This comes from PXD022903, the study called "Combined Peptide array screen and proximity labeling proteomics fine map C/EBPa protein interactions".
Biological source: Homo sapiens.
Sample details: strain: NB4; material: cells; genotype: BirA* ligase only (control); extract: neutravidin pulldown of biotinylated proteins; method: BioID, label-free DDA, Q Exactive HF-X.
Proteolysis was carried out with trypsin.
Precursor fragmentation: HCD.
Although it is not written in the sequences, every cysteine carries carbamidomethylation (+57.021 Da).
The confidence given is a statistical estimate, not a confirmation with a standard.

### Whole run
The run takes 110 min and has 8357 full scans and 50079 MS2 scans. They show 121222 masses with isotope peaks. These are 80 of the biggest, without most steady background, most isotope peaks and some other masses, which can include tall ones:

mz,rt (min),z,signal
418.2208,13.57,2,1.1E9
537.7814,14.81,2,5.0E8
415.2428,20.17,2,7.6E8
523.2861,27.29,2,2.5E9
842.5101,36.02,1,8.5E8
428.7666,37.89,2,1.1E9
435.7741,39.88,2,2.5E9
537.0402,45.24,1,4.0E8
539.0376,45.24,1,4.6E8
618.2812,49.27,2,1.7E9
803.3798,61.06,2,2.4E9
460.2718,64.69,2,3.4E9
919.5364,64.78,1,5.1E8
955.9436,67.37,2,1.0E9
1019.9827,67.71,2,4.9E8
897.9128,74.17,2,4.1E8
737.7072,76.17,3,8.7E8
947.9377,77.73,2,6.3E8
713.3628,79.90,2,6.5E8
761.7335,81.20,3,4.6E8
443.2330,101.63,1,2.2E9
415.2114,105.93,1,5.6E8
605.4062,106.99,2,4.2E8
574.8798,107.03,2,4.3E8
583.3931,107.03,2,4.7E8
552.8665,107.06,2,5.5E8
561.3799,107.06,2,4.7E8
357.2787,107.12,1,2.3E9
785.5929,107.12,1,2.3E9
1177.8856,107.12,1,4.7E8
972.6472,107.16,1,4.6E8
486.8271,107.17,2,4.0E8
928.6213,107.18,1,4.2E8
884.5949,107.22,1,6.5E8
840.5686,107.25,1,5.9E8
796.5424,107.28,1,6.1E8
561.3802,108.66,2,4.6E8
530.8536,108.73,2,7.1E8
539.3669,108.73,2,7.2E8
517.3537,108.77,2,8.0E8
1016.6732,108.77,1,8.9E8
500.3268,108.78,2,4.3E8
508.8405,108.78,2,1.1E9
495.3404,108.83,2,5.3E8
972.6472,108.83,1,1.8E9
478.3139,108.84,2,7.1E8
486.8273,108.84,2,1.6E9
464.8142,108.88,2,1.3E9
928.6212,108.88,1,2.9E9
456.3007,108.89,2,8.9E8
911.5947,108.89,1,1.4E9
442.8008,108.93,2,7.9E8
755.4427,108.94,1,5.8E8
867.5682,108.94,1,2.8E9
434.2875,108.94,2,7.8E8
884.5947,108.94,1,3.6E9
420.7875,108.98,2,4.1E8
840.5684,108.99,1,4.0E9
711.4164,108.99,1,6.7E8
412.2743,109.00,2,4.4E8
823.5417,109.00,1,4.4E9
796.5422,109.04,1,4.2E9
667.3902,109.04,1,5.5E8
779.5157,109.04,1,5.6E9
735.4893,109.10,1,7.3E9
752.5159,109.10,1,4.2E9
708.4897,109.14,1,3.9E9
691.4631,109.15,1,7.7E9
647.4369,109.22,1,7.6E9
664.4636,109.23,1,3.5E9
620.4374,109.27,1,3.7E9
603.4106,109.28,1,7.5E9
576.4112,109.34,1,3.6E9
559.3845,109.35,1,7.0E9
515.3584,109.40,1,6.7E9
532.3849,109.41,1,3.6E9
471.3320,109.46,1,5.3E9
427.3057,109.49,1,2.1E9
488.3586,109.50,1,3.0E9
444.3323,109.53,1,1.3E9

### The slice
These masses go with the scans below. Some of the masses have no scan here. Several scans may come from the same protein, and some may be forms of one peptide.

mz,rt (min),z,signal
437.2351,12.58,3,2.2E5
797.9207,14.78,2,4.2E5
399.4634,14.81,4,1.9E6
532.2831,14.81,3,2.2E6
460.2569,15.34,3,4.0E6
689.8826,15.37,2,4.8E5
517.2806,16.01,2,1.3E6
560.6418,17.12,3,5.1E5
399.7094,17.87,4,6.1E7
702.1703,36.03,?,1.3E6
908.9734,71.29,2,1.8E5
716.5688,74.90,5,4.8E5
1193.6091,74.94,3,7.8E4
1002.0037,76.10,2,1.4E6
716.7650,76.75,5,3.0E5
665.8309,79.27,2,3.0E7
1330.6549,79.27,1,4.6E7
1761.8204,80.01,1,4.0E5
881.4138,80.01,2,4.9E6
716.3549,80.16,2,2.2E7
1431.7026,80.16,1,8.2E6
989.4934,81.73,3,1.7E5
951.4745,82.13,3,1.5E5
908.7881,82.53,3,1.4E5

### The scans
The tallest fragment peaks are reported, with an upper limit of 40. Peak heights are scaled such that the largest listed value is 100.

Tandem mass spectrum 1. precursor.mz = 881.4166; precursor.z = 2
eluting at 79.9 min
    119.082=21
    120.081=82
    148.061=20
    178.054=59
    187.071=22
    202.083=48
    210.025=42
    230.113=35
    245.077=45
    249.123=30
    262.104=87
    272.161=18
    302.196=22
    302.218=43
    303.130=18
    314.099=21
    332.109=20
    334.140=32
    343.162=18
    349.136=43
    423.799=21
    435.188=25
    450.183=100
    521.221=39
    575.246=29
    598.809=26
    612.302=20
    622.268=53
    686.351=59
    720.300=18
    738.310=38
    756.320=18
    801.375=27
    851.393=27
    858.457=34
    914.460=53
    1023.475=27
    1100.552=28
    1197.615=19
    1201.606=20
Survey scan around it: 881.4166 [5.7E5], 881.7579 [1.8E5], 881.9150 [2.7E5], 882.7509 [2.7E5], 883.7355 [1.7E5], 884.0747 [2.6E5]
Fragment matches: 148.061 y1 | 262.104 y2 | 349.136 y3 | 450.183 y4 | 521.221 y5 | 622.268 y6 | 187.071 b2 | 334.140 b3 | 435.188 b4 | 756.320 b7 | 245.077 y2-NH3 | 332.109 y3-NH3 | 575.246 b6-H2O | 738.310 b7-H2O | 851.393 b8-H2O | 1023.475 b10-H2O | 202.083 internal-SN | 249.123 internal-FT | 272.161 internal-TAV | 303.130 internal-TSN | 120.081 imm. F
Peptide call: GEFTGTYITAVTATSNE (99%)
From: Avidin (AVD, P02701, Gallus gallus), a common contaminant

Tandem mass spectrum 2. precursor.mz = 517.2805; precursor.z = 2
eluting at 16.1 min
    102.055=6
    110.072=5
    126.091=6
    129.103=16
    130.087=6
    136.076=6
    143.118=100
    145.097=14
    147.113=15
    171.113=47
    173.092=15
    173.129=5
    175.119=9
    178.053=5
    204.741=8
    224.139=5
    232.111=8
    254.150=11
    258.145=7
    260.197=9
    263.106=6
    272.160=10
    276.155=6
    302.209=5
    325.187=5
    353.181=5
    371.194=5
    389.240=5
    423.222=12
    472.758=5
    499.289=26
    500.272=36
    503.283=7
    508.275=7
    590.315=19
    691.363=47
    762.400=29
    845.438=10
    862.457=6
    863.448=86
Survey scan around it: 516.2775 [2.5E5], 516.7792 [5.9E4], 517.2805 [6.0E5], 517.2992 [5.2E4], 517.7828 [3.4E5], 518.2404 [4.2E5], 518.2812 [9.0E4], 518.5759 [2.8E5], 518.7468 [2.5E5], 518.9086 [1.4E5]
Fragment matches: 147.113 y1 | 260.197 y2 | 389.240 y3 | 503.283 y4 | 590.315 y5 | 691.363 y6 | 762.400 y7 | 863.448 y8 | 171.113 b2 | 272.160 b3 | 129.103 y1-H2O | 130.087 y1-NH3 | 845.438 y8-H2O | 423.222 y8-H2O++ | 472.758 y9-H2O++ | 254.150 b3-H2O | 325.187 b4-H2O | 143.118 a2 | 508.275 p-H2O++ | 145.097 internal-TA-CO | 173.092 internal-TA | 102.055 imm. E
Peptide call: AVTATSNEIK (99%)
From: Avidin (AVD, P02701, Gallus gallus), a common contaminant

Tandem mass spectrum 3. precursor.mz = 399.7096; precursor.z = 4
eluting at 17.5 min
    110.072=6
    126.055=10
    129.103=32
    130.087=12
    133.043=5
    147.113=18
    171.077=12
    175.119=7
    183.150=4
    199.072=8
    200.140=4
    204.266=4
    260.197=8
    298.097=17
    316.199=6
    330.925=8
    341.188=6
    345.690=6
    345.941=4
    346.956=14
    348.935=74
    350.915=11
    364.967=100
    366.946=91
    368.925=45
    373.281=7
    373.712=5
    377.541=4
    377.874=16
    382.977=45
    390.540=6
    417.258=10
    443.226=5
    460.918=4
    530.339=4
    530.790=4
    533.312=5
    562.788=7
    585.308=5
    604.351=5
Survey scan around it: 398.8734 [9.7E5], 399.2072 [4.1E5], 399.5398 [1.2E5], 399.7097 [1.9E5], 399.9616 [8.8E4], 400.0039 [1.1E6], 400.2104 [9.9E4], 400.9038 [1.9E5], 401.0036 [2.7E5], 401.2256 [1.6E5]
Fragment matches: 175.119 y1 | 417.258 y3 | 530.339 y4 | 316.199 y5++ | 373.712 y6++ | 585.308 y10++ | 390.540 y10+++ | 345.690 y12++++ | 199.072 b2-H2O | 110.072 imm. H | 345.941 y12++++ isotope
Peptide call: ESPLHGTQN[Deamidated]TINKR (75%); or ESPLHGTQ[Deamidated]NTINKR (10%)
From: Avidin (AVD, P02701, Gallus gallus), a common contaminant

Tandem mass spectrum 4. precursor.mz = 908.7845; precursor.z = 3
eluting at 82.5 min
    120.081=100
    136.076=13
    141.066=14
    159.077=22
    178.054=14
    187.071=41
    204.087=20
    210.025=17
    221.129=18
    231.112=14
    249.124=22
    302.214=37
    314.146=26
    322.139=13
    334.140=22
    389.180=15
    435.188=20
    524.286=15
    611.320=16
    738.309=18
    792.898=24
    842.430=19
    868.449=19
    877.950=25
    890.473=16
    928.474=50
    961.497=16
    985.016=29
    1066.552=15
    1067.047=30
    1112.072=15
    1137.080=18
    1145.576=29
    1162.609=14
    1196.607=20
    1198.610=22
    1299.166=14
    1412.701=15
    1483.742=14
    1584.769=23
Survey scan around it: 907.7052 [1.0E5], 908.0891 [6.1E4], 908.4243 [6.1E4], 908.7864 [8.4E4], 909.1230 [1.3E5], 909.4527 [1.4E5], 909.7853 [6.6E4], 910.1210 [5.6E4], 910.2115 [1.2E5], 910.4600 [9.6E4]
Compared with scan 1, the neutral mass is about 962.51 Da heavier. The peaks in common include that scan's b2, b3 and b4. Shifted by that mass: scan 1's y4 to 1412.701 (y13 here), y5 to 1483.742 (y14 here).
Fragment matches: 314.146 y3 | 524.286 y5 | 611.320 y6 | 868.449 y8 | 1412.701 y13 | 1483.742 y14 | 792.898 y15++ | 842.430 y16++ | 877.950 y17++ | 928.474 y18++ | 985.016 y19++ | 1066.552 y20++ | 1145.576 y22++ | 187.071 b2 | 334.140 b3 | 435.188 b4 | 738.309 b7-H2O | 159.077 a2 | 221.129 internal-FT-CO | 231.112 internal-FT-H2O | 249.124 internal-FT | 322.139 internal-GTY | 120.081 imm. F | 136.076 imm. Y | 1067.047 y20++ isotope
Peptide call: GEFTGTYITAVTATSNEIKESPLHGT (99%)
From: Avidin (AVD, P02701, Gallus gallus), a common contaminant

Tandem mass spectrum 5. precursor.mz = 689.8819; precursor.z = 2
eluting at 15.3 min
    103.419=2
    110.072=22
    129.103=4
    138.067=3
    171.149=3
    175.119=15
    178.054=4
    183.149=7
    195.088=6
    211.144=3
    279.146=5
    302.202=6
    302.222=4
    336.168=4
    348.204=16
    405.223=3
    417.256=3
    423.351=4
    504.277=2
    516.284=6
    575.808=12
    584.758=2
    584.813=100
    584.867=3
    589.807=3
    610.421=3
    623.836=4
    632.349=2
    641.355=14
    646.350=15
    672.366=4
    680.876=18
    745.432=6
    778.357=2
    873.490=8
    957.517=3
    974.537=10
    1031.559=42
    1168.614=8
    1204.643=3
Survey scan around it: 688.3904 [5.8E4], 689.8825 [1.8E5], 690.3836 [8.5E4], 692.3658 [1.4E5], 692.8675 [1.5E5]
Fragment matches: 175.119 y1 | 417.256 y3 | 745.432 y6 | 873.490 y7 | 974.537 y8 | 1031.559 y9 | 516.284 y9++ | 1168.614 y10 | 584.813 y10++ | 641.355 y11++ | 211.144 b2 | 348.204 b3 | 405.223 b4 | 1204.643 b11 | 957.517 y8-NH3 | 575.808 y10-H2O++ | 632.349 y11-H2O++ | 183.149 a2 | 680.876 p-H2O++ | 195.088 internal-HG | 110.072 imm. H
Peptide call: PLHGTQNTINKR (99%)
From: Avidin (AVD, P02701, Gallus gallus), a common contaminant

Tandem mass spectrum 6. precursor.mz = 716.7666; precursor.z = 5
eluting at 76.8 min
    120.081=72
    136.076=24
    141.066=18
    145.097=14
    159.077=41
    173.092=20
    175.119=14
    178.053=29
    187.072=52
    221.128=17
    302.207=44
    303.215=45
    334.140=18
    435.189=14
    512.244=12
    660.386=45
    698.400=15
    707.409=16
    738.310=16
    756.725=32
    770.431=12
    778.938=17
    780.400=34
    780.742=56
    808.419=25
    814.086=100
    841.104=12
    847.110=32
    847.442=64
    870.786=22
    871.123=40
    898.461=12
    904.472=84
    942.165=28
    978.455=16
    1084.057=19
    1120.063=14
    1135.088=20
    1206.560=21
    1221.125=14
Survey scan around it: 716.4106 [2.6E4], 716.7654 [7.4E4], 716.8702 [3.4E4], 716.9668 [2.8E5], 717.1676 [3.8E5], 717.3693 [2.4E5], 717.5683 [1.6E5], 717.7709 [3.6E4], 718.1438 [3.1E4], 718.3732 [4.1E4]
Relative to scan 4, this peptide measures about 855.46 Da heavier. The peaks in common include scan 4's b2, b3 and b4.
Fragment matches: 175.119 y1 | 303.215 y2 | 1084.057 y19++ | 756.725 y20+++ | 780.400 y21+++ | 814.086 y22+++ | 847.110 y23+++ | 870.786 y24+++ | 904.472 y25+++ | 942.165 y26+++ | 187.072 b2 | 334.140 b3 | 435.189 b4 | 738.310 b7-H2O | 159.077 a2 | 145.097 internal-TA-CO | 173.092 internal-TA | 120.081 imm. F | 136.076 imm. Y | 847.442 y23+++ isotope | 871.123 y24+++ isotope
Peptide call: GEFTGTYITAVTATSNEIKESPLHGTQNTIN[Deamidated]KR (70%); or GEFTGTYITAVTATSN[Deamidated]EIKESPLHGTQNTINKR (5%); or GEFTGTYITAVTATSNEIKESPLHGTQN[Deamidated]TINKR (5%)
From: Avidin (AVD, P02701, Gallus gallus), a common contaminant

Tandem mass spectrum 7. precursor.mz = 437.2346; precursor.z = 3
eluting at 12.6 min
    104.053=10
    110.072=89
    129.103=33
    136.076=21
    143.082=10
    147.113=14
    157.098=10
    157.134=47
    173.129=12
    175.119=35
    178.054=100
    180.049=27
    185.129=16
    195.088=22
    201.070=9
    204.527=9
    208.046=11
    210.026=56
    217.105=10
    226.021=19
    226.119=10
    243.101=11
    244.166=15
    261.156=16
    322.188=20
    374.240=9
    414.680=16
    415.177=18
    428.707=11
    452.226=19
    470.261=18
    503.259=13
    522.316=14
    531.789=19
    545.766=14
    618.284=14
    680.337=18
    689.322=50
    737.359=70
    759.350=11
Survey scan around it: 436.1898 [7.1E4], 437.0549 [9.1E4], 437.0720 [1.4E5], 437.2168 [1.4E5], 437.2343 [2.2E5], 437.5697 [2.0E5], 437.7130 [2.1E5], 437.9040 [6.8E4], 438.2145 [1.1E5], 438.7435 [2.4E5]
Fragment matches: 147.113 y1 | 261.156 y2 | 374.240 y3 | 129.103 y1-H2O | 157.098 a2 | 110.072 imm. H
Peptide call: SPLHGTQNTINK (55%)
From: Avidin (AVD, P02701, Gallus gallus), a common contaminant, if the peptide is right

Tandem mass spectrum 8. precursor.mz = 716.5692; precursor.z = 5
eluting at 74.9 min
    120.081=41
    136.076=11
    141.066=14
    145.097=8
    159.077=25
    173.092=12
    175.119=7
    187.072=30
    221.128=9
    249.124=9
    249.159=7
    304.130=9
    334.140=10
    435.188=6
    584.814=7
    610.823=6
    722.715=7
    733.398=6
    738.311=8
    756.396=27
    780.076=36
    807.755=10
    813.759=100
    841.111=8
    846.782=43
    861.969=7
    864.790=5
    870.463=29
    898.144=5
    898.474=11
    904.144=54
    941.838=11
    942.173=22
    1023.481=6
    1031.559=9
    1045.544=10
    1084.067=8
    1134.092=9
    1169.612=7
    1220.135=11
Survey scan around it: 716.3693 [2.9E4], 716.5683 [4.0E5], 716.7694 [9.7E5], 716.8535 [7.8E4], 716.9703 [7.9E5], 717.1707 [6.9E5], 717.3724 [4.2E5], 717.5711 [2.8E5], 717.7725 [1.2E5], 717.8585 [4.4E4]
Against scan 4, this peptide measures about 854.48 Da heavier. Shared peaks include scan 4's b2, b3 and b4. Moved by the same mass, divided by the ion's charge: scan 4's y15++ to 1220.135 (y22++ here).
Fragment matches: 175.119 y1 | 1031.559 y9 | 584.814 y10++ | 733.398 y13++ | 861.969 y15++ | 722.715 y19+++ | 1134.092 y20++ | 756.396 y20+++ | 1169.612 y21++ | 780.076 y21+++ | 1220.135 y22++ | 813.759 y22+++ | 846.782 y23+++ | 870.463 y24+++ | 904.144 y25+++ | 941.838 y26+++ | 187.072 b2 | 334.140 b3 | 435.188 b4 | 738.311 b7-H2O | 1023.481 b10-H2O | 159.077 a2 | 145.097 internal-TA-CO | 173.092 internal-TA | 221.128 internal-FT-CO | 249.124 internal-FT | 120.081 imm. F | 136.076 imm. Y | 942.173 y26+++ isotope
Peptide call: GEFTGTYITAVTATSNEIKESPLHGTQNTINKR (99%)
From: Avidin (AVD, P02701, Gallus gallus), a common contaminant

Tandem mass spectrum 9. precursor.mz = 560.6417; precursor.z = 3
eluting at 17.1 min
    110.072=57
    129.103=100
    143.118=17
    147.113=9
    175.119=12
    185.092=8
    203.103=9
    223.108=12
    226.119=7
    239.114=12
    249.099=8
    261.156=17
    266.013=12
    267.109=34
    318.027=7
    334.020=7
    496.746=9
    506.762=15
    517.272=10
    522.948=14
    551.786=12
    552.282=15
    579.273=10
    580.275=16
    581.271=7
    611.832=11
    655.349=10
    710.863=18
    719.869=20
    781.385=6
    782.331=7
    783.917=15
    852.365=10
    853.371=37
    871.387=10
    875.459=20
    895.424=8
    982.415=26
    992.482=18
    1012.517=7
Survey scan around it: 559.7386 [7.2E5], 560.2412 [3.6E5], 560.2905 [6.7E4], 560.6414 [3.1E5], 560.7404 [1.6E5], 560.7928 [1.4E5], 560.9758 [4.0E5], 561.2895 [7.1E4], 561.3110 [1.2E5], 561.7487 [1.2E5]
Fragment matches: 147.113 y1 | 261.156 y2 | 875.459 y8 | 1012.517 y9 | 506.762 y9++ | 611.832 y11++ | 655.349 y12++ | 719.869 y13++ | 783.917 y14++ | 522.948 y14+++ | 129.103 y1-H2O | 710.863 y13-H2O++ | 110.072 imm. H
Peptide call: IKESPLHGTQNTINK (99%)
From: Avidin (AVD, P02701, Gallus gallus), a common contaminant

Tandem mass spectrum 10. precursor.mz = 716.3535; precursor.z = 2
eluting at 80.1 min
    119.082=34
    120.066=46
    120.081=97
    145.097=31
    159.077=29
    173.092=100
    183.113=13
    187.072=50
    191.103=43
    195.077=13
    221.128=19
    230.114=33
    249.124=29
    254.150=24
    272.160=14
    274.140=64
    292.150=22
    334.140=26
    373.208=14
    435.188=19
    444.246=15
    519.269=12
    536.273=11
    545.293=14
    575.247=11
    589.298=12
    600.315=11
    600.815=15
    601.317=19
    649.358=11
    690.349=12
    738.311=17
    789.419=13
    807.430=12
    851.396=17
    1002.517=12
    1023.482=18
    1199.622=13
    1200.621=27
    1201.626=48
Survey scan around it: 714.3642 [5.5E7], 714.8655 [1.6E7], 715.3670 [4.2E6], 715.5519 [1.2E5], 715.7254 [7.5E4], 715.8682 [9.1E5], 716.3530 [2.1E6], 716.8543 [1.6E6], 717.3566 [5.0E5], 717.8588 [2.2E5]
Compared with scan 1, the neutral mass is about 330.13 Da lighter. Recurring here: scan 1's b2, b3 and b4. Shifted by that mass: that scan's y6 to 292.150 (y3 here).
Fragment matches: 120.066 y1 | 191.103 y2 | 292.150 y3 | 187.072 b2 | 334.140 b3 | 435.188 b4 | 173.092 y2-H2O | 274.140 y3-H2O | 373.208 y4-H2O | 444.246 y5-H2O | 545.293 y6-H2O | 575.247 b6-H2O | 738.311 b7-H2O | 851.396 b8-H2O | 1023.482 b10-H2O | 159.077 a2 | 221.128 internal-FT-CO | 249.124 internal-FT | 254.150 internal-TAV-H2O | 272.160 internal-TAV | 120.081 imm. F
Peptide call: GEFTGTYITAVTAT (90%)
From: Avidin (AVD, P02701, Gallus gallus), a common contaminant

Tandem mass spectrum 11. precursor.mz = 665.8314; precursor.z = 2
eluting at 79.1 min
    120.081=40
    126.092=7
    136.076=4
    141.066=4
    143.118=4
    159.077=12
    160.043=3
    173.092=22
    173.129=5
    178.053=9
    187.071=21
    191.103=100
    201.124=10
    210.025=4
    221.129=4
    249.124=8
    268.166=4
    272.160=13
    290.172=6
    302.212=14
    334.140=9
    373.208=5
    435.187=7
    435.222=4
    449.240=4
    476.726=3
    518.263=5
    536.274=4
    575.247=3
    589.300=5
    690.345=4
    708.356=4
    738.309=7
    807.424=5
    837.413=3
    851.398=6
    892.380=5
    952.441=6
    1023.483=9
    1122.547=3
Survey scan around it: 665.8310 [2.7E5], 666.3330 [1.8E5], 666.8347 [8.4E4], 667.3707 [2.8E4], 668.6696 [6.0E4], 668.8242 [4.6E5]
Against scan 10, this peptide measures about 101.04 Da lighter. Shared peaks include that scan's b2, b3 and b4. Shifted by that mass: scan 10's y3 to 191.103 (y2 here).
Fragment matches: 191.103 y2 | 290.172 y3 | 187.071 b2 | 334.140 b3 | 435.187 b4 | 173.092 y2-H2O | 272.160 y3-H2O | 575.247 b6-H2O | 738.309 b7-H2O | 851.398 b8-H2O | 952.441 b9-H2O | 1023.483 b10-H2O | 1122.547 b11-H2O | 159.077 a2 | 173.129 internal-VT-CO | 201.124 internal-VT | 221.129 internal-FT-CO | 249.124 internal-FT | 373.208 internal-TAVT | 435.222 internal-GTYI | 449.240 internal-YITA | 120.081 imm. F | 136.076 imm. Y
Peptide call: GEFTGTYITAVTA (90%)
From: Avidin (AVD, P02701, Gallus gallus), a common contaminant

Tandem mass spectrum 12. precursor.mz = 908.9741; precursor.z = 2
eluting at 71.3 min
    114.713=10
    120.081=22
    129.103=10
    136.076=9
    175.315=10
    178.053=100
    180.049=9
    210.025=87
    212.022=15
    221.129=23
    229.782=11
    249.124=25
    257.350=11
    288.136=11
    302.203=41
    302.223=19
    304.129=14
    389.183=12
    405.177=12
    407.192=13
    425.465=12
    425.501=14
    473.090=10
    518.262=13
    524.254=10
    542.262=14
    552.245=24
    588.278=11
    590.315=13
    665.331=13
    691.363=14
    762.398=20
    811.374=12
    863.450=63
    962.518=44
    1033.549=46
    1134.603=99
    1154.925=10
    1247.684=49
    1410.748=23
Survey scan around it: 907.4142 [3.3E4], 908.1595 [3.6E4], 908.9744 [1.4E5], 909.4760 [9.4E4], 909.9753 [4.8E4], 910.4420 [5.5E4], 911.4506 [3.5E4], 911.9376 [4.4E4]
Against scan 2, the neutral mass is about 783.39 Da heavier. The peaks in common include that scan's y5, y6, y7 and y8.
Fragment matches: 590.315 y5 | 691.363 y6 | 762.398 y7 | 863.450 y8 | 962.518 y9 | 1033.549 y10 | 1134.603 y11 | 1247.684 y12 | 1410.748 y13 | 249.124 b2 | 407.192 b4 | 129.103 y1-H2O | 288.136 b3-H2O | 389.183 b4-H2O | 552.245 b5-H2O | 665.331 b6-H2O | 221.129 a2 | 120.081 imm. F | 136.076 imm. Y
Peptide call: FTGTYITAVTATSNEIK (99%)
From: Avidin (AVD, P02701, Gallus gallus), a common contaminant

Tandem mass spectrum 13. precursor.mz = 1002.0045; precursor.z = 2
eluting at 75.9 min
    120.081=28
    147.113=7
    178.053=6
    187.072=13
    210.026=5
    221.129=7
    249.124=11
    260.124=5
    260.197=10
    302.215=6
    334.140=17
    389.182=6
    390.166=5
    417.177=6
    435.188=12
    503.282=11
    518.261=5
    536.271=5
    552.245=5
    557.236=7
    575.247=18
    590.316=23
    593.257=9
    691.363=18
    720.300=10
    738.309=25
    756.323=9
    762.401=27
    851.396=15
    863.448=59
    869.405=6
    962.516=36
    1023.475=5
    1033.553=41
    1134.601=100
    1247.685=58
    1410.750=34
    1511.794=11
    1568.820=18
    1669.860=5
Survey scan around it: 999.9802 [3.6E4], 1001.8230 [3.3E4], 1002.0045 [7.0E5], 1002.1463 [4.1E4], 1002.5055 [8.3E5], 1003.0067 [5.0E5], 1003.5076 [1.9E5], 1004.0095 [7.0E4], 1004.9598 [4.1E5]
Against scan 12, the neutral mass is about 186.06 Da heavier. Shared peaks include that scan's y6, y7, y8, y9, y10, y11, y12 and y13. Moved by the same mass: scan 12's b2 to 435.188 (b4 here), b4 to 593.257 (b6 here).
Fragment matches: 147.113 y1 | 260.197 y2 | 503.282 y4 | 590.316 y5 | 691.363 y6 | 762.401 y7 | 863.448 y8 | 962.516 y9 | 1033.553 y10 | 1134.601 y11 | 1247.685 y12 | 1410.750 y13 | 1511.794 y14 | 1568.820 y15 | 1669.860 y16 | 187.072 b2 | 334.140 b3 | 435.188 b4 | 593.257 b6 | 756.323 b7 | 869.405 b8 | 417.177 b4-H2O | 575.247 b6-H2O | 738.309 b7-H2O | 851.396 b8-H2O | 1023.475 b10-H2O | 221.129 internal-FT-CO | 249.124 internal-FT | 260.124 internal-TGT | 120.081 imm. F
Peptide call: GEFTGTYITAVTATSNEIK (99%)
From: Avidin (AVD, P02701, Gallus gallus), a common contaminant

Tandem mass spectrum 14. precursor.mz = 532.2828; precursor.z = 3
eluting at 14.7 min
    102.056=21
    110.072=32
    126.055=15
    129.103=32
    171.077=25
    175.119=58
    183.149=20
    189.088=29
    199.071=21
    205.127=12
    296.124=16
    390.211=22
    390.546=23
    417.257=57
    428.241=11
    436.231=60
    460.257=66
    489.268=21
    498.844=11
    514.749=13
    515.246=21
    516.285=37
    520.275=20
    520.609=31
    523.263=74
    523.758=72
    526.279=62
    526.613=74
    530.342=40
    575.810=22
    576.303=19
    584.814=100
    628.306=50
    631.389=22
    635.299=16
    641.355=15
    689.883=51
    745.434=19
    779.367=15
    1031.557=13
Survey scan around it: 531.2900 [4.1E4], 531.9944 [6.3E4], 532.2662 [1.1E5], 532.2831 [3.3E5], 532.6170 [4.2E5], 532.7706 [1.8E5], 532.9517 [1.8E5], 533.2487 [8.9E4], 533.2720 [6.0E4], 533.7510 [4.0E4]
Against scan 5, this peptide measures about 216.08 Da heavier. Shared peaks include scan 5's y1, y3, y6, y9, y9++, y10++ and y11++.
Fragment matches: 175.119 y1 | 417.257 y3 | 530.342 y4 | 631.389 y5 | 745.434 y6 | 1031.557 y9 | 516.285 y9++ | 584.814 y10++ | 641.355 y11++ | 689.883 y12++ | 460.257 y12+++ | 489.268 y13+++ | 428.241 y7-H2O++ | 575.810 y10-H2O++ | 576.303 y10-NH3++ | 199.071 b2-H2O | 296.124 b3-H2O | 102.056 a1 | 189.088 a2 | 526.279 p-H2O+++ | 110.072 imm. H | 526.613 p-H2O+++ isotope
Peptide call: ESPLHGTQNTINKR (99%)
From: Avidin (AVD, P02701, Gallus gallus), a common contaminant

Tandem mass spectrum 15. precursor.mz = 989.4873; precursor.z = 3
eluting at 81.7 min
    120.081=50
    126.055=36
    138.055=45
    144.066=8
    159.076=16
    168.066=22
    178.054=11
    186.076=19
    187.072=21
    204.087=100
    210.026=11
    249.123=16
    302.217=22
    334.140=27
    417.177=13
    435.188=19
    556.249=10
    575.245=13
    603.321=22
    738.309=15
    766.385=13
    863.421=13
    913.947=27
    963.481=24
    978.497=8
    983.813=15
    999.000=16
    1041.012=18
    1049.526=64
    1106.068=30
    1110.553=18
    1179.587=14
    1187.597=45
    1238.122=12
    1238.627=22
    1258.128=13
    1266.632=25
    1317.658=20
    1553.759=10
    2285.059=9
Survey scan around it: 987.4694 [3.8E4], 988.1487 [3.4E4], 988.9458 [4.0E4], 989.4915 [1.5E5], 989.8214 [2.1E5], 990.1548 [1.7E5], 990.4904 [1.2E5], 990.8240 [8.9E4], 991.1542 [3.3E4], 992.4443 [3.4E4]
Against scan 4, the neutral mass is about 242.11 Da heavier. Shared peaks include that scan's b2, b3 and b4. Moved by the same mass, divided by the ion's charge: that scan's y3 to 556.249 (y5 here), y5 to 766.385 (y7 here), y8 to 1110.553 (y10 here), y15++ to 913.947 (y17++ here), y16++ to 963.481 (y18++ here).
Fragment matches: 556.249 y5 | 766.385 y7 | 1110.553 y10 | 1553.759 y14 | 863.421 y16++ | 913.947 y17++ | 963.481 y18++ | 999.000 y19++ | 1049.526 y20++ | 1106.068 y21++ | 1187.597 y22++ | 1238.122 y23++ | 1266.632 y24++ | 187.072 b2 | 334.140 b3 | 435.188 b4 | 603.321 y11-H2O++ | 1041.012 y20-NH3++ | 1258.128 y24-NH3++ | 417.177 b4-H2O | 575.245 b6-H2O | 738.309 b7-H2O | 159.076 a2 | 983.813 p-NH3+++ | 249.123 internal-FT | 120.081 imm. F | 1238.627 y23++ isotope
Peptide call: GEFTGTYITAVTATSNEIKESPLHGTQN (99%)
From: Avidin (AVD, P02701, Gallus gallus), a common contaminant

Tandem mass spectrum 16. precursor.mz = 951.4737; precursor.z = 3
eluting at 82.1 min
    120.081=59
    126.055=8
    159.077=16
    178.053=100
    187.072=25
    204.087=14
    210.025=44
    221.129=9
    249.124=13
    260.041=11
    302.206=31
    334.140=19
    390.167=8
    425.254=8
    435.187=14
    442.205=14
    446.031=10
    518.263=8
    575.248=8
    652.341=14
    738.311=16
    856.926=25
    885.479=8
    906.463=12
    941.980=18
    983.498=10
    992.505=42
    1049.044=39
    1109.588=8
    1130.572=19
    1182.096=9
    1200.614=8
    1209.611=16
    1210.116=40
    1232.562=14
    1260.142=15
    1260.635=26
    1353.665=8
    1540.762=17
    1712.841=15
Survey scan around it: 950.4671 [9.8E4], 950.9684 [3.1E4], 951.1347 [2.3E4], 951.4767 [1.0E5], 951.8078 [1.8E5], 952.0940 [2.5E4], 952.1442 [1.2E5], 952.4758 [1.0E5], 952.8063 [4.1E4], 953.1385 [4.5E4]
Relative to scan 15, the neutral mass is about 114.04 Da lighter. Recurring here: scan 15's b2, b3 and b4. Shifted by that mass, divided by the ion's charge: scan 15's y5 to 442.205 (y4 here), y7 to 652.341 (y6 here), y17++ to 856.926 (y16++ here), y18++ to 906.463 (y17++ here), y19++ to 941.980 (y18++ here).
Fragment matches: 442.205 y4 | 652.341 y6 | 1109.588 y10 | 1540.762 y14 | 1712.841 y16 | 856.926 y16++ | 906.463 y17++ | 941.980 y18++ | 992.505 y19++ | 1049.044 y20++ | 1130.572 y21++ | 1209.611 y23++ | 1260.142 y24++ | 187.072 b2 | 334.140 b3 | 435.187 b4 | 1353.665 b26++ | 983.498 y19-H2O++ | 1200.614 y23-H2O++ | 575.248 b6-H2O | 738.311 b7-H2O | 159.077 a2 | 221.129 internal-FT-CO | 249.124 internal-FT | 120.081 imm. F | 1210.116 y23++ isotope | 1260.635 y24++ isotope
Peptide call: GEFTGTYITAVTATSNEIKESPLHGTQ (99%)
From: Avidin (AVD, P02701, Gallus gallus), a common contaminant

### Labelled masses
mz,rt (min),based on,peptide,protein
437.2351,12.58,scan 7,SPLHGTQNTINK (uncertain),"AVD of Gallus gallus, a contaminant, if the peptide is right"
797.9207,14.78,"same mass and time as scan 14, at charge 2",ESPLHGTQNTINKR,"AVD of Gallus gallus, a contaminant"
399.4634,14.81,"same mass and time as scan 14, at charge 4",ESPLHGTQNTINKR,"AVD of Gallus gallus, a contaminant"
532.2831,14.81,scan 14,ESPLHGTQNTINKR,"AVD of Gallus gallus, a contaminant"
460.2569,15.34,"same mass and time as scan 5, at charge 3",PLHGTQNTINKR,"AVD of Gallus gallus, a contaminant"
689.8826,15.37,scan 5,PLHGTQNTINKR,"AVD of Gallus gallus, a contaminant"
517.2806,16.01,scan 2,AVTATSNEIK,"AVD of Gallus gallus, a contaminant"
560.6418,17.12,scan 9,IKESPLHGTQNTINK,"AVD of Gallus gallus, a contaminant"
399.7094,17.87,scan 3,ESPLHGTQN[Deamidated]TINKR (site uncertain),"AVD of Gallus gallus, a contaminant"
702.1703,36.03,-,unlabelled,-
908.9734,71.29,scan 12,FTGTYITAVTATSNEIK,"AVD of Gallus gallus, a contaminant"
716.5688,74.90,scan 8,GEFTGTYITAVTATSNEIKESPLHGTQNTINKR,"AVD of Gallus gallus, a contaminant"
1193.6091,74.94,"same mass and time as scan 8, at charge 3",GEFTGTYITAVTATSNEIKESPLHGTQNTINKR,"AVD of Gallus gallus, a contaminant"
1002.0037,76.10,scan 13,GEFTGTYITAVTATSNEIK,"AVD of Gallus gallus, a contaminant"
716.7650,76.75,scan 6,GEFTGTYITAVTATSNEIKESPLHGTQNTIN[Deamidated]KR (site uncertain),"AVD of Gallus gallus, a contaminant"
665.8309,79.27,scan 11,GEFTGTYITAVTA,"AVD of Gallus gallus, a contaminant"
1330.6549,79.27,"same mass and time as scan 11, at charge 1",GEFTGTYITAVTA,"AVD of Gallus gallus, a contaminant"
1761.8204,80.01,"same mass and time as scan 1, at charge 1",GEFTGTYITAVTATSNE,"AVD of Gallus gallus, a contaminant"
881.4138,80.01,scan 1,GEFTGTYITAVTATSNE,"AVD of Gallus gallus, a contaminant"
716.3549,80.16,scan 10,GEFTGTYITAVTAT,"AVD of Gallus gallus, a contaminant"
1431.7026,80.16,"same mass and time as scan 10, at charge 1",GEFTGTYITAVTAT,"AVD of Gallus gallus, a contaminant"
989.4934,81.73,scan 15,GEFTGTYITAVTATSNEIKESPLHGTQN,"AVD of Gallus gallus, a contaminant"
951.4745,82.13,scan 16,GEFTGTYITAVTATSNEIKESPLHGTQ,"AVD of Gallus gallus, a contaminant"
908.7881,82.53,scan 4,GEFTGTYITAVTATSNEIKESPLHGT,"AVD of Gallus gallus, a contaminant"

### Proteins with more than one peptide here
- Scans 1, 2, 3, 4, 5, 6, 8, 9, 10, 11, 12, 13, 14, 15 and 16: 13 peptides of Avidin (AVD, P02701, Gallus gallus), a common contaminant. These scans cover residues 51-83 of its 152 residues. Scan 7 may belong here too.